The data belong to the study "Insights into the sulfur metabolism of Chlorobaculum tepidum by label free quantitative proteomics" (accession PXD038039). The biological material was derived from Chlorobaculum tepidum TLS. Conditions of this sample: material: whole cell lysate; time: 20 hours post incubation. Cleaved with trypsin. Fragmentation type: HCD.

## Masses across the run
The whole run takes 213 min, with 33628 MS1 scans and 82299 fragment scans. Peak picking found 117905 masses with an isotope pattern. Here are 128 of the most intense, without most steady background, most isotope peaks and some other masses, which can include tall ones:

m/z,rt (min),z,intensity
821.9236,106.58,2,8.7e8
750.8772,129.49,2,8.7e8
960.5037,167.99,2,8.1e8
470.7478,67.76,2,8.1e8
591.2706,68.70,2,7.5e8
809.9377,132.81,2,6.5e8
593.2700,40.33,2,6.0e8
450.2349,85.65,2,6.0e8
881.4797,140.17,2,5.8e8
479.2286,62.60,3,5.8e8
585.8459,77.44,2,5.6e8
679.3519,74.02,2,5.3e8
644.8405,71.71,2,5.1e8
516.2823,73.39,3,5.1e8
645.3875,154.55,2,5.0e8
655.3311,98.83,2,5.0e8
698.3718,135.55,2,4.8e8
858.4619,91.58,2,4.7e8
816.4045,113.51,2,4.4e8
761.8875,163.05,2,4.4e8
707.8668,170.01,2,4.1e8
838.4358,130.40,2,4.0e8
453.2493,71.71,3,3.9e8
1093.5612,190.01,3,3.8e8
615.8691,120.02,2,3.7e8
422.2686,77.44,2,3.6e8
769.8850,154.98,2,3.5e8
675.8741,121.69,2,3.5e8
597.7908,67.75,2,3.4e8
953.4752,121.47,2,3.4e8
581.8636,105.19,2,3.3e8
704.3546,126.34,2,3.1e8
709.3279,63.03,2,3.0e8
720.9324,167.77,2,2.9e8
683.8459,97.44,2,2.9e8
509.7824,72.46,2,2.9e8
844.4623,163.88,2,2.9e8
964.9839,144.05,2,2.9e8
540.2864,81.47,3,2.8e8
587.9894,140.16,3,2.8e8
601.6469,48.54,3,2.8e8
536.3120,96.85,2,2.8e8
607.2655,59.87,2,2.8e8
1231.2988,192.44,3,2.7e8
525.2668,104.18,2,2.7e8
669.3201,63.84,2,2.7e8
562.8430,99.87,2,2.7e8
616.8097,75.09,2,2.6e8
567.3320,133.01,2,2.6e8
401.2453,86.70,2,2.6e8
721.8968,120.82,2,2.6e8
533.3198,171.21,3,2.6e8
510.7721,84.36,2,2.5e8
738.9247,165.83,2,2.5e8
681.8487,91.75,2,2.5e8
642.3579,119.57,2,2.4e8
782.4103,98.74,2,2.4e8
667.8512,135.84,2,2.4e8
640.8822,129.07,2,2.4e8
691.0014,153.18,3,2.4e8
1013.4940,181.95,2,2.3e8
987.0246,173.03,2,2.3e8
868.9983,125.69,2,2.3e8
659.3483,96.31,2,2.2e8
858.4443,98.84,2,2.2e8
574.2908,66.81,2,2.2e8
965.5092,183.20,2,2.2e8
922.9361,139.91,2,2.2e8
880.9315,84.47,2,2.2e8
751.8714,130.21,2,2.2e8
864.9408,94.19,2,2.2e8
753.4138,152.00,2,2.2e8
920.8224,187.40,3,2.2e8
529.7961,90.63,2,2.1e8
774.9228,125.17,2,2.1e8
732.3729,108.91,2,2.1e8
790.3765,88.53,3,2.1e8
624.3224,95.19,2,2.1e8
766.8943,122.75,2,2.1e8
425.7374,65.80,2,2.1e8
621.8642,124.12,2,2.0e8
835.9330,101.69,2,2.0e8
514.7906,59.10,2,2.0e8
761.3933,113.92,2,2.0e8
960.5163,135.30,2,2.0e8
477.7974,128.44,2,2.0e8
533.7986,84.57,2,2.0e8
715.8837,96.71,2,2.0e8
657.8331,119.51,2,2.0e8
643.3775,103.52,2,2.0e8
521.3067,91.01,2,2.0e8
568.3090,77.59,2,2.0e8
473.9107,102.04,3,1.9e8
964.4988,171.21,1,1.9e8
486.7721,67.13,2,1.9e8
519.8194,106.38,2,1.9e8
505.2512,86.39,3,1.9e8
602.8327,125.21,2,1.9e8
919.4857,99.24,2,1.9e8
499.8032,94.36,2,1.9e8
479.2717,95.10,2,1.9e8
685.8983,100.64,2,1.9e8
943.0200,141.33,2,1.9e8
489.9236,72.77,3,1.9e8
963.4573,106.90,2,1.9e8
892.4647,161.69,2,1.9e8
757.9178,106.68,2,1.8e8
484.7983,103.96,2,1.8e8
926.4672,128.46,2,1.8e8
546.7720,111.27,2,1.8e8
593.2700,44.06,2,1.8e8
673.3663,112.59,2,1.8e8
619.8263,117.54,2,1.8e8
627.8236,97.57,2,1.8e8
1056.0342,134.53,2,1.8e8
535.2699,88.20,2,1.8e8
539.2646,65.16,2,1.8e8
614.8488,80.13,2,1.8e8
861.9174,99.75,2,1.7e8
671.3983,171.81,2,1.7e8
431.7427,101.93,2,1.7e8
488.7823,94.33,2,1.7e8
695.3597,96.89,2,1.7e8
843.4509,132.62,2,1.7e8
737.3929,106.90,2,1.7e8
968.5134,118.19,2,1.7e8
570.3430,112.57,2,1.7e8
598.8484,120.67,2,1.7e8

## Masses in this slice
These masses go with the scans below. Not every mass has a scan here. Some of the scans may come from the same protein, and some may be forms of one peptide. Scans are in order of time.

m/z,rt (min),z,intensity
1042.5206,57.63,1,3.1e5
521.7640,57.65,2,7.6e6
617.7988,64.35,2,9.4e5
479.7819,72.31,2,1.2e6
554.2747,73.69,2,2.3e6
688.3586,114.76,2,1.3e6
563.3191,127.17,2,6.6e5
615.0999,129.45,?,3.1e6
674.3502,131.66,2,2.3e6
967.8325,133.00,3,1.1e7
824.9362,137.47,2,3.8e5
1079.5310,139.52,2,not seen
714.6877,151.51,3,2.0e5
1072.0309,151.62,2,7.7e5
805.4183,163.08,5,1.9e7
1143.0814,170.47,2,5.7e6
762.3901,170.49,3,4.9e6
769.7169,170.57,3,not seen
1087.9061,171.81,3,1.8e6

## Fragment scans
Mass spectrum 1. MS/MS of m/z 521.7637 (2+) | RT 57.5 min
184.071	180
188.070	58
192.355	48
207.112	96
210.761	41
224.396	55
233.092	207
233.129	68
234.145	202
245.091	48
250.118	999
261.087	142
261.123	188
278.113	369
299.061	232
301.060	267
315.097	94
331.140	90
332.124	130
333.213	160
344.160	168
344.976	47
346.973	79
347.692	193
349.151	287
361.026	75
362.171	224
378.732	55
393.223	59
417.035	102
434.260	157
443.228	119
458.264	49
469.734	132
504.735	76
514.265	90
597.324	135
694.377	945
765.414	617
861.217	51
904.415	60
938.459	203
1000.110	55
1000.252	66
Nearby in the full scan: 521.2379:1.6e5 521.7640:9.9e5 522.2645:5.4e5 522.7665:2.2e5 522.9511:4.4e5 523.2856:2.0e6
Identified fragments:
a2 250.118
y6 694.377
y7 765.414
b2 278.113
b3 349.151
int PYT 362.171
y2 234.145
y6++ 347.692
int PY 261.123
int PYT-H2O 344.160
y3 333.213
y4 434.260
b2-NH3 261.087
y5 597.324
b3-NH3 332.124
b3-H2O 331.140
int PY-CO 233.129
Suggested sequence: NYAPYTVSK
Match confidence: confident

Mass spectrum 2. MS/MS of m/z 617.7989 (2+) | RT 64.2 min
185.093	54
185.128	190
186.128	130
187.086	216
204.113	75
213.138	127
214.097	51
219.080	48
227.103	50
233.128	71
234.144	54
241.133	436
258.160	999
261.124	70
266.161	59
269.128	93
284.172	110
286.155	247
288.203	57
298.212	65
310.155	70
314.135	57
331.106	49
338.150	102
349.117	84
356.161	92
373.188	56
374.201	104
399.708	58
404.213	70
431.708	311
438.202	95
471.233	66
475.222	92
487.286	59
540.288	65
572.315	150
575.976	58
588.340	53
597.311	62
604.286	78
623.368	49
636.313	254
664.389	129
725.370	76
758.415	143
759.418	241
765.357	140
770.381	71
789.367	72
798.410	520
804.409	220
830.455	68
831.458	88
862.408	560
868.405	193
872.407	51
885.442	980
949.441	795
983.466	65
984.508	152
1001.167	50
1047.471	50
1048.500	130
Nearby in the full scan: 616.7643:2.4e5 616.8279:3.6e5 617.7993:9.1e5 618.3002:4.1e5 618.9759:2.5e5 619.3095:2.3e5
Identified fragments:
a2 258.160
y8-CH4SO 885.442
y8 949.441
y7 862.408
y7-CH4SO 798.410
y7++ 431.708
y5 636.313
b2 286.155
y9-CH4SO 984.508
y5-CH4SO 572.315
y6 765.357
y9 1048.500
y8++ 475.222
y7-CH4SO++ 399.708
int SPE 314.135
b3 373.188
Suggested sequence: WVSPESQM(ox)VR
Match confidence: confident

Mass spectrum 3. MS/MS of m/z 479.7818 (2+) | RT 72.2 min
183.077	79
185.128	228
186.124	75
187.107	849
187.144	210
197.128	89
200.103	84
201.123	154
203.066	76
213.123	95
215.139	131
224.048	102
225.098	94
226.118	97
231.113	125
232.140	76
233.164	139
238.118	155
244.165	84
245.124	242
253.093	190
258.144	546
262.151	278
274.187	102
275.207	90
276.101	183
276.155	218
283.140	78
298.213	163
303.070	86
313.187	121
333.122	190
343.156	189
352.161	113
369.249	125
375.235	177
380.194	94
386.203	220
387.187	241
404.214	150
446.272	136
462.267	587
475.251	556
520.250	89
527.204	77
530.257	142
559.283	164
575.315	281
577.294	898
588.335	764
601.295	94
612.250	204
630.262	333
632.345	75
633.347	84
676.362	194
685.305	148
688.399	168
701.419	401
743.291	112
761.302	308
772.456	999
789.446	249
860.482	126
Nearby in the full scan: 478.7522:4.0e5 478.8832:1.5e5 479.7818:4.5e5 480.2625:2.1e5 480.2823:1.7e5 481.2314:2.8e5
Identified fragments:
y7 772.456
b2 187.107
y5 588.335
y4 475.251
b3 258.144
y6 701.419
y3-NH3 387.187
y3-H2O 386.203
y2 276.155
int AIL 298.213
y3 404.214
int AILA 369.249
int LAQ 313.187
Suggested sequence: SVAILAQEK
Match confidence: confident

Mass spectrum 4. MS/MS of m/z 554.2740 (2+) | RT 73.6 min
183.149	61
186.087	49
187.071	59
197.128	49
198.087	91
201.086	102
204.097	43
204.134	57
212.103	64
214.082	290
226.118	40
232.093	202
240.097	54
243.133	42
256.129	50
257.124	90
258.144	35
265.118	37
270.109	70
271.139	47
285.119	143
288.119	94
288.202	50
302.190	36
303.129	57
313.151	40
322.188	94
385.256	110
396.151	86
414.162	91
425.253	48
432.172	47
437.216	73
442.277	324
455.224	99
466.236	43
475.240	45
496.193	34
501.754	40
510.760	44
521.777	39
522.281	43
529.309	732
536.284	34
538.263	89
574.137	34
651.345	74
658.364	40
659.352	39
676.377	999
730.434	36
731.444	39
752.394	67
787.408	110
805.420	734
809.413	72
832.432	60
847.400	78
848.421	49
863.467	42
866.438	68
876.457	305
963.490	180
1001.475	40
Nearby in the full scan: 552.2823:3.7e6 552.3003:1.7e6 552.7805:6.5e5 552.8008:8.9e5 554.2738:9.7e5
Identified fragments:
y6 676.377
y7 805.420
y5 529.309
y4 442.277
y8 876.457
b3-H2O 214.082
b3 232.093
y9 963.490
b4-H2O 285.119
y7-H2O 787.408
y3 385.256
int AE 201.086
int SAE 288.119
b5-H2O 414.162
int SAE-H2O 270.109
b4 303.129
y2 288.202
y4-NH3 425.253
b5 432.172
y10++ 510.760
a3 204.097
y10-H2O++ 501.754
y6-H2O 658.364
y6-NH3 659.352
Suggested sequence: SGSAEFSGPLR
Match confidence: confident

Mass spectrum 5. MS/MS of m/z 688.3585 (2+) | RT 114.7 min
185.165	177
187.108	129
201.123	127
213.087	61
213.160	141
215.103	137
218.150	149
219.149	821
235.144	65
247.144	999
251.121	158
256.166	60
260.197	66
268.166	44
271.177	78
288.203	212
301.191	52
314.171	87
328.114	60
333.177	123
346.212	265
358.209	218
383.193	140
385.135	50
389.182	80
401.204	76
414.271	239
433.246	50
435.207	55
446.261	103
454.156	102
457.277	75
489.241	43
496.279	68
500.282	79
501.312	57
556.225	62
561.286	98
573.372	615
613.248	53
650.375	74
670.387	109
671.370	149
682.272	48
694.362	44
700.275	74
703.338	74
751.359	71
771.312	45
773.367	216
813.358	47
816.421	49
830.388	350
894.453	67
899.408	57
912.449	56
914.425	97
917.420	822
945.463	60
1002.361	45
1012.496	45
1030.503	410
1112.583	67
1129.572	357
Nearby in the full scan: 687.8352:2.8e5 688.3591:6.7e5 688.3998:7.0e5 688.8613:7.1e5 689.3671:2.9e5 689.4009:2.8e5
Identified fragments:
b2 247.144
y9 917.420
a2 219.149
y10 1030.503
y11 1129.572
y8 830.388
b3 346.212
y7 773.367
int VL-CO 185.165
y2 218.150
int VL 213.160
y2-NH3 201.123
y3 333.177
y4 446.261
y5 561.286
int PDDLD 556.225
int PD 213.087
int PDD 328.114
y9-H2O 899.408
b9-H2O 912.449
int GPDD 385.135
y8-NH3 813.358
y10-H2O 1012.496
Suggested sequence: FVVLSGPDDLDAK
Match confidence: confident

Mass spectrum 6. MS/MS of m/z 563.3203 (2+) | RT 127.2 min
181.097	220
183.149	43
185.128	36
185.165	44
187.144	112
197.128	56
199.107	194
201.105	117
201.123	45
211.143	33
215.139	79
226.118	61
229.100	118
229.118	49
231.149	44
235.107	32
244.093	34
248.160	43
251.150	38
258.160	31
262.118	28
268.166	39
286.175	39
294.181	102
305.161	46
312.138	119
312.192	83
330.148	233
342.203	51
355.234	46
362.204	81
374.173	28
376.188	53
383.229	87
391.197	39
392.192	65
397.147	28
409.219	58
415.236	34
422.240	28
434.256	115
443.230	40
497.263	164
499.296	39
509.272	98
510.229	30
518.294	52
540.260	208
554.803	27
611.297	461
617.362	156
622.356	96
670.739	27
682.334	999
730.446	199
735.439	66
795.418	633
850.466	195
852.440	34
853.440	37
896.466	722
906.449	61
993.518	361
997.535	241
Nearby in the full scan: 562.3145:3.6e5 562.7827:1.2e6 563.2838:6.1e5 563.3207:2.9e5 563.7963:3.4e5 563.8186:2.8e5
Identified fragments:
y8 997.535
y7 850.466
b5 617.362
y4 509.272
y5 622.356
y3 362.204
y6 735.439
y2 248.160
b3 391.197
b2-H2O 258.160
b3-NH3 374.173
precursor-NH3++ 554.803
Suggested sequence: KFDLLFNTK
Match confidence: fairly confident
Probably co-isolated: MPTLAAMSFR [z=2] - b2 229.100, b3 330.148, y3 409.219, b4 443.230, y4 540.260, y5 611.297, y6 682.334, y7 795.418, y8 896.466, y9 993.518

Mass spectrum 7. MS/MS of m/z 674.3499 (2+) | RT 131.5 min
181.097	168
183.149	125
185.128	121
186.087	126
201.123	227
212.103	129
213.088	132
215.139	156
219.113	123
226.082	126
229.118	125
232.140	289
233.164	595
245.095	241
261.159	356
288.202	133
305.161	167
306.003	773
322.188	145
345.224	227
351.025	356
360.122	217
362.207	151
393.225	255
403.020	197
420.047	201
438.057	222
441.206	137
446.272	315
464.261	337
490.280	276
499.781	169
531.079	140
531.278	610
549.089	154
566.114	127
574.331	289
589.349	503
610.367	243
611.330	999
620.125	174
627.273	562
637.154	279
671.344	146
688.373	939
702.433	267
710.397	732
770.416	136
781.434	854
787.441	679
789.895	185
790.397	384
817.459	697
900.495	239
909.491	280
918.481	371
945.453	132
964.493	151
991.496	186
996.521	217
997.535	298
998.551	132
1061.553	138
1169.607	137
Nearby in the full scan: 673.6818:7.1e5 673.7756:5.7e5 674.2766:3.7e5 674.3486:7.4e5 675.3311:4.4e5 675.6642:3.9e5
Identified fragments:
y7 817.459
y9++ 531.278
y5 589.349
y4 490.280
y6 702.433
y8-CH4SO 900.495
y8 964.493
y9 1061.553
y2 288.202
Suggested sequence: LGDPM(ox)DIVMAIR via the M+1 peak
Match confidence: fairly confident

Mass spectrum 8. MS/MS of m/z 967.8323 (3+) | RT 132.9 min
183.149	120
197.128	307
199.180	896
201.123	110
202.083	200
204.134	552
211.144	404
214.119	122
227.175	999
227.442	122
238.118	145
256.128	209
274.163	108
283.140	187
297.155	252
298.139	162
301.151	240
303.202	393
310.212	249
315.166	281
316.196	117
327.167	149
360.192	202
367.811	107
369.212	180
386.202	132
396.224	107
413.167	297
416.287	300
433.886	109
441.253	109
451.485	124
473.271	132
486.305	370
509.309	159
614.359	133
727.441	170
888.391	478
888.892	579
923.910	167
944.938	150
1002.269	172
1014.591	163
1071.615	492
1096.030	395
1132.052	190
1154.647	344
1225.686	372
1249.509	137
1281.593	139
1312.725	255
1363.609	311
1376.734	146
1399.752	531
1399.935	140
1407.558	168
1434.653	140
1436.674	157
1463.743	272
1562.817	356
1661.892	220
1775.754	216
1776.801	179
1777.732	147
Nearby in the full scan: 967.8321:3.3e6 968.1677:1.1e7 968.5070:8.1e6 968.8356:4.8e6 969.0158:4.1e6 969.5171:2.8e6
Identified fragments:
b2 227.175
a2 199.180
y2 204.134
y21++ 1096.030
y3 303.202
y4 416.287
int PEAD 413.167
int NSI 315.166
int NSI-H2O 297.155
int VNS 301.151
int PGT 256.128
int VNS-H2O 283.140
int SIAP 369.212
int PEA 298.139
b5-H2O 509.309
int APGT 327.167
int PGT-H2O 238.118
int NSIA 386.202
Suggested sequence: ILVNSIAPGTISAYSGRDEEPEADLVGK
Match confidence: tentative
Probably co-isolated: IPVYSSAM(ox)GSVTLQPTLR [z=2] - b2 211.144, b3 310.212, y4 486.305, y5 614.359, y6 727.441, y9 1014.591, y10 1071.615, y14 1463.743

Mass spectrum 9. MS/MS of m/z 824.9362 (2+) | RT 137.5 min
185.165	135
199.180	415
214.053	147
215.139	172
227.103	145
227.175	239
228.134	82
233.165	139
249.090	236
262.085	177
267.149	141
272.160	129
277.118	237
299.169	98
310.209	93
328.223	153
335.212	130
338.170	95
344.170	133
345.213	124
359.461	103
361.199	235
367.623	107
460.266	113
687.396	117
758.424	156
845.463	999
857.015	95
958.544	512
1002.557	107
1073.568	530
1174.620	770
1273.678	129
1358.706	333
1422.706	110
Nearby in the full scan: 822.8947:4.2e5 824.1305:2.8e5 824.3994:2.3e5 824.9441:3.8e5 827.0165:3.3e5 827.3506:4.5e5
Identified fragments:
y7 845.463
y10 1174.620
y9 1073.568
y8 958.544
a2 199.180
y12-CH4SO 1358.706
b2 227.175
int TM(ox) 249.090
y2 361.199
int IT 215.139
y6 758.424
b3 328.223
y2-NH3 344.170
int ISA 272.160
y5 687.396
y3 460.266
y12 1422.706
int ANL 299.169
b3-H2O 310.209
int NL 228.134
Suggested sequence: IITM(ox)TDISANLVWR
Match confidence: confident

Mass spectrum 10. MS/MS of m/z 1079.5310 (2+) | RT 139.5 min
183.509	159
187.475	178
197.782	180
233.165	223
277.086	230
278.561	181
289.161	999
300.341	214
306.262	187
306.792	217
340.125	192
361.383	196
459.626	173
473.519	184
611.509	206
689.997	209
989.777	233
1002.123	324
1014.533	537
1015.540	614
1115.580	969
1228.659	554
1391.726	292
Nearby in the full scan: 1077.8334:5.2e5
Identified fragments:
y3 289.161
y11 1115.580
y10 isotope 1015.540
y12 1228.659
y10 1014.533
y13 1391.726
int M(ox)E 277.086
a2 233.165
Suggested sequence: FLM(ox)ETEYITGQVINVDGGR
Match confidence: fairly confident

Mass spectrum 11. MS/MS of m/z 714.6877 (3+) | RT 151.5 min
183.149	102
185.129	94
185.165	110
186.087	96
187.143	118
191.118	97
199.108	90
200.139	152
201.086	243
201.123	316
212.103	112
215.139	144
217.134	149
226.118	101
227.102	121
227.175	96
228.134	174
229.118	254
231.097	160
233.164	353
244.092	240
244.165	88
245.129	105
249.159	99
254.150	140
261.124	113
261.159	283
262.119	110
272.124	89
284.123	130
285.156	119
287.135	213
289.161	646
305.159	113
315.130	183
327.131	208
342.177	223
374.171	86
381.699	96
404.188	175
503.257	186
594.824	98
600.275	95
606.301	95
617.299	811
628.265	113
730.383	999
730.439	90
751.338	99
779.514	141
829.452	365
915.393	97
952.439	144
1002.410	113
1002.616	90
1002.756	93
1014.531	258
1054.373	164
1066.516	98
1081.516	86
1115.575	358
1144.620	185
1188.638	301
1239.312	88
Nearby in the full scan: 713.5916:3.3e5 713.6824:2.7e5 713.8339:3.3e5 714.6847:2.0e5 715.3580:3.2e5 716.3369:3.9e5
Relative to scan 10, the neutral mass is about 16.01 Da lighter. Recurring here: scan 10's y3, y10 and y11.
Identified fragments:
y7 730.383
y6 617.299
y3 289.161
y8 829.452
y11 1115.575
a2 233.164
b2 261.159
y10 1014.531
int TGQ 287.135
y5 503.257
y4 404.188
int GQV 285.156
b6 751.338
y6-NH3 600.275
int VDG 272.124
int LME 374.171
Suggested sequence: FLMETEYITGQVINVDGGR
Match confidence: confident

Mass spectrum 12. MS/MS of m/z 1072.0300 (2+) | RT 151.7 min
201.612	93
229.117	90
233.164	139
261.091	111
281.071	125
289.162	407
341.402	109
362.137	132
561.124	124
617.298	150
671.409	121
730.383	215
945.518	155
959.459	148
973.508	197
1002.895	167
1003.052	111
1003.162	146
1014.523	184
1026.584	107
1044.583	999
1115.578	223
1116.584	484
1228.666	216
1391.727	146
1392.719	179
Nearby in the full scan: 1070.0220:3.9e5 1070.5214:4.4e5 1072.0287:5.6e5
Identified fragments:
y11 isotope 1116.584
y3 289.162
y11 1115.578
y12 1228.666
y7 730.383
y10 1014.523
y13 isotope 1392.719
y6 617.298
y13 1391.727
a2 233.164
int MET 362.137
Suggested sequence: FLMETEYITGQVINVDGGR via the M+1 peak
Match confidence: fairly confident

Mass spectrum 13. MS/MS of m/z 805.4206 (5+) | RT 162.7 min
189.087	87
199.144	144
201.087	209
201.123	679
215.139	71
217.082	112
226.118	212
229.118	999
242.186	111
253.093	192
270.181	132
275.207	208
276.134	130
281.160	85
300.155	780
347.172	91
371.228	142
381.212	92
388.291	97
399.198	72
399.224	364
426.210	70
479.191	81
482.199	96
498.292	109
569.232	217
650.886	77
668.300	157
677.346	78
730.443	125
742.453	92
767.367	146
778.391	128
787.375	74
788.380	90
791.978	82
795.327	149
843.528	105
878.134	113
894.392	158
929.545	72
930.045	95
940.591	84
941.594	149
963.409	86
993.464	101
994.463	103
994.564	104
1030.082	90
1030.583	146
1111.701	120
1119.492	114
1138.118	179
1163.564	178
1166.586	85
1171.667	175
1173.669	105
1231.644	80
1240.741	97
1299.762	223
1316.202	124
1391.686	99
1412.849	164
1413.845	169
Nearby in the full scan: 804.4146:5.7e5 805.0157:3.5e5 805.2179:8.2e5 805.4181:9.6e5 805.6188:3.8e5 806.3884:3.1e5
Identified fragments: no assignments
Suggested sequence: unassigned
A peptide near this m/z would explain some peaks: VEAVVVSTQHDPEPAGMSEAEFQAVIKNDVIENVIKK [z=5] - b2 229.118, y2 275.207, b3 300.155, y3 388.291, b4 399.224, b5 498.292, y6 730.443, y7 843.528, y10 1171.667, y11 1299.762, b13 1391.686, y12 1412.849

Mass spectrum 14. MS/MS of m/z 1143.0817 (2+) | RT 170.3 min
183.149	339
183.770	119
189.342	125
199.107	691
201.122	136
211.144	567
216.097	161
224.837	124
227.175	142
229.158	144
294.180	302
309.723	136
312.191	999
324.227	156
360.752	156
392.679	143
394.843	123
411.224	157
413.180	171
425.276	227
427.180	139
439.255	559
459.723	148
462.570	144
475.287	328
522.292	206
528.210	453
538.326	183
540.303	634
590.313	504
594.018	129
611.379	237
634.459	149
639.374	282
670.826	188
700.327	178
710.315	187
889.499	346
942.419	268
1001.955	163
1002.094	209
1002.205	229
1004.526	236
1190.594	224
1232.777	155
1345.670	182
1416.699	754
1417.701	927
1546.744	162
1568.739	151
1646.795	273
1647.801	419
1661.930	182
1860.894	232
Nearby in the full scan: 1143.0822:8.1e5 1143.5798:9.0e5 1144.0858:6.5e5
Identified fragments:
b3 312.191
y12 isotope 1417.701
y12 1416.699
b2 199.107
b5 540.303
int PL 211.144
int PLLD 439.255
y5 590.313
int PEWD 528.210
y14 isotope 1647.801
y8 889.499
int PL-CO 183.149
y4 475.287
b3-H2O 294.180
b6 639.374
y14 1646.795
a6 611.379
y9 1004.526
y16 1860.894
b4 425.276
y10 1190.594
b5-H2O 522.292
int PLLDV 538.326
int PEW 413.180
int TN 216.097
int PLL 324.227
int LL 227.175
int VT 201.122
Suggested sequence: TPLLDVTEPEWDSLVDTNLK
Match confidence: confident

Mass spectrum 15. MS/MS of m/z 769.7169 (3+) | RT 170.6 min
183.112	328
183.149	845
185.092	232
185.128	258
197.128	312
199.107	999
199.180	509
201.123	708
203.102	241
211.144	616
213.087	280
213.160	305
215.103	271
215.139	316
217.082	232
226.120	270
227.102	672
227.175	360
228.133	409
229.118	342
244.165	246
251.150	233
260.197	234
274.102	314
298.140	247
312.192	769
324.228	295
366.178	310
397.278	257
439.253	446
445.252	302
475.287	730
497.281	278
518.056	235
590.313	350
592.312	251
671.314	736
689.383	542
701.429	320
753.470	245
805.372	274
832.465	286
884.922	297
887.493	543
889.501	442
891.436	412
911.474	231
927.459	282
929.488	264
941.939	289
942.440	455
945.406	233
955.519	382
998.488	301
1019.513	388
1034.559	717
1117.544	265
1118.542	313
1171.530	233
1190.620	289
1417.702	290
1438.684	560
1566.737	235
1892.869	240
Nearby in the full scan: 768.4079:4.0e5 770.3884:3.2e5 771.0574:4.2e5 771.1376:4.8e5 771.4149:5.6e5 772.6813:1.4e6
Relative to scan 14, this peptide measures about 21.98 Da heavier. The peaks in common include that scan's b2, b3, y4, y5, y8 and y10. Moved by the same mass: scan 14's y12 to 1438.684.
Identified fragments:
b2 199.107
b3 312.192
y11++ 671.314
y4 475.287
y12 1438.684
y6 689.383
y16++ isotope 942.440
int PLLD 439.253
y8 889.501
y5 590.313
b10 isotope 1118.542
y8++ 445.252
y17++ 998.488
int PLL 324.228
y16++ 941.939
y10 1190.620
b10 1117.544
y2 260.197
Suggested sequence: TPLLDVTEPEWDSLVDTNLK + a sodium ion in place of a proton (+21.982 Da) (site open)
Match confidence: fairly confident

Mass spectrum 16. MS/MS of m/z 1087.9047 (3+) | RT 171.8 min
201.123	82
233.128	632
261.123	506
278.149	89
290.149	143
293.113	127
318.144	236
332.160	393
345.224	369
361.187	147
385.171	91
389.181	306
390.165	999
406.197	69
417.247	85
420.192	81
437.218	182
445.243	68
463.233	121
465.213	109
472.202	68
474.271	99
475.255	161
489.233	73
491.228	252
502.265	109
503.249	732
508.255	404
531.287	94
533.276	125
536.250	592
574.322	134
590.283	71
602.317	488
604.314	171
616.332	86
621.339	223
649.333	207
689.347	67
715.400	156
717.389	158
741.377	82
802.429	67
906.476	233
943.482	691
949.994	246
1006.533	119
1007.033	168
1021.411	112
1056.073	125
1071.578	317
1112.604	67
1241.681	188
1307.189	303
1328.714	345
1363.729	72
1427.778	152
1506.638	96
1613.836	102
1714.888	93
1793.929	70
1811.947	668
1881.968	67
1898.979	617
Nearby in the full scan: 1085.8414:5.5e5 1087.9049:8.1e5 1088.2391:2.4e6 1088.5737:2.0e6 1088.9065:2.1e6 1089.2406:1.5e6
Identified fragments:
int PYE 390.165
int IPYE 503.249
y9 943.482
y18 1811.947
int PY-CO 233.128
y19 1898.979
b5 536.250
int PY 261.123
int PYEIV 602.317
a5 508.255
int PYA 332.160
y3 345.224
y13 1328.714
y10 1071.578
int GPYA 389.181
y25++ 1307.189
y19++ 949.994
int GPY 318.144
y18++ 906.476
y12++ 621.339
b6 649.333
y12 1241.681
a4 437.218
y20++ isotope 1007.033
y7 717.389
int PYEIVI 715.400
y14 1427.778
int YE 293.113
y21++ 1056.073
y20++ 1006.533
b4 465.213
y16 1613.836
y5 531.287
y17 1714.888
int PTGE 385.171
int IS 201.123
b12 1363.729
y18-H2O 1793.929
int YEI 406.197
int PYAI 445.243
y22++ 1112.604
y19-NH3 1881.968
Suggested sequence: FGPYAIPYEIVISPTGEVSGIKPESVADAVR
Match confidence: confident

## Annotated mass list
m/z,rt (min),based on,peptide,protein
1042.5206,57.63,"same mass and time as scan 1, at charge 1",NYAPYTVSK,"3-oxoacyl-(Acyl-carrier-protein) reductase, putative (Q8KBM0)"
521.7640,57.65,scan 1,NYAPYTVSK,"3-oxoacyl-(Acyl-carrier-protein) reductase, putative (Q8KBM0)"
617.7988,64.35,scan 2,WVSPESQM(ox)VR,"3-oxoacyl-(Acyl-carrier-protein) reductase, putative (Q8KBM0)"
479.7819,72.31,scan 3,SVAILAQEK,Heptosyltransferase (Q8KFV0)
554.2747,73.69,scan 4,SGSAEFSGPLR,Heptosyltransferase (Q8KFV0)
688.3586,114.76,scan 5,FVVLSGPDDLDAK,Heptosyltransferase (Q8KFV0)
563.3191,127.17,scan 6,KFDLLFNTK,Heptosyltransferase (Q8KFV0)
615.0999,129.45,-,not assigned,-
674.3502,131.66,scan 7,LGDPM(ox)DIVMAIR via the M+1 peak,"3-oxoacyl-(Acyl-carrier-protein) reductase, putative (Q8KBM0)"
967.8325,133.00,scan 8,ILVNSIAPGTISAYSGRDEEPEADLVGK (uncertain),"3-oxoacyl-(Acyl-carrier-protein) reductase, putative (Q8KBM0), if the peptide is right"
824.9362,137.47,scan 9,IITM(ox)TDISANLVWR,"3-oxoacyl-(Acyl-carrier-protein) reductase, putative (Q8KBM0)"
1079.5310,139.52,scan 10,FLM(ox)ETEYITGQVINVDGGR,"3-oxoacyl-(Acyl-carrier-protein) reductase, putative (Q8KBM0)"
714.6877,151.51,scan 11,FLMETEYITGQVINVDGGR,"3-oxoacyl-(Acyl-carrier-protein) reductase, putative (Q8KBM0)"
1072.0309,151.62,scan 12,FLMETEYITGQVINVDGGR via the M+1 peak,"3-oxoacyl-(Acyl-carrier-protein) reductase, putative (Q8KBM0)"
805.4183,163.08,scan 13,not assigned,-
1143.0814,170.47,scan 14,TPLLDVTEPEWDSLVDTNLK,"3-oxoacyl-(Acyl-carrier-protein) reductase, putative (Q8KBM0)"
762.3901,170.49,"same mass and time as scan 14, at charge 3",TPLLDVTEPEWDSLVDTNLK,"3-oxoacyl-(Acyl-carrier-protein) reductase, putative (Q8KBM0)"
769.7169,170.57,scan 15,TPLLDVTEPEWDSLVDTNLK with a sodium ion in place of a proton (+21.982 Da) (unlocalised),"3-oxoacyl-(Acyl-carrier-protein) reductase, putative (Q8KBM0)"
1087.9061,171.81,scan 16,FGPYAIPYEIVISPTGEVSGIKPESVADAVR,Heptosyltransferase (Q8KFV0)

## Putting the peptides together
- Scans 1, 2, 7, 9, 10, 11, 12, 14 and 15: 6 peptides of 3-oxoacyl-(Acyl-carrier-protein) reductase, putative (CT1766, Q8KBM0). These scans cover residues 53-62, 98-117, 139-161 and 212-242 of its 245 residues. Scan 8 may belong here too.
- Scans 3, 4, 5, 6 and 16: 5 peptides of Heptosyltransferase (CT0221, Q8KFV0). These scans cover residues 127-146, 209-217, 337-349 and 413-443 of its 454 residues.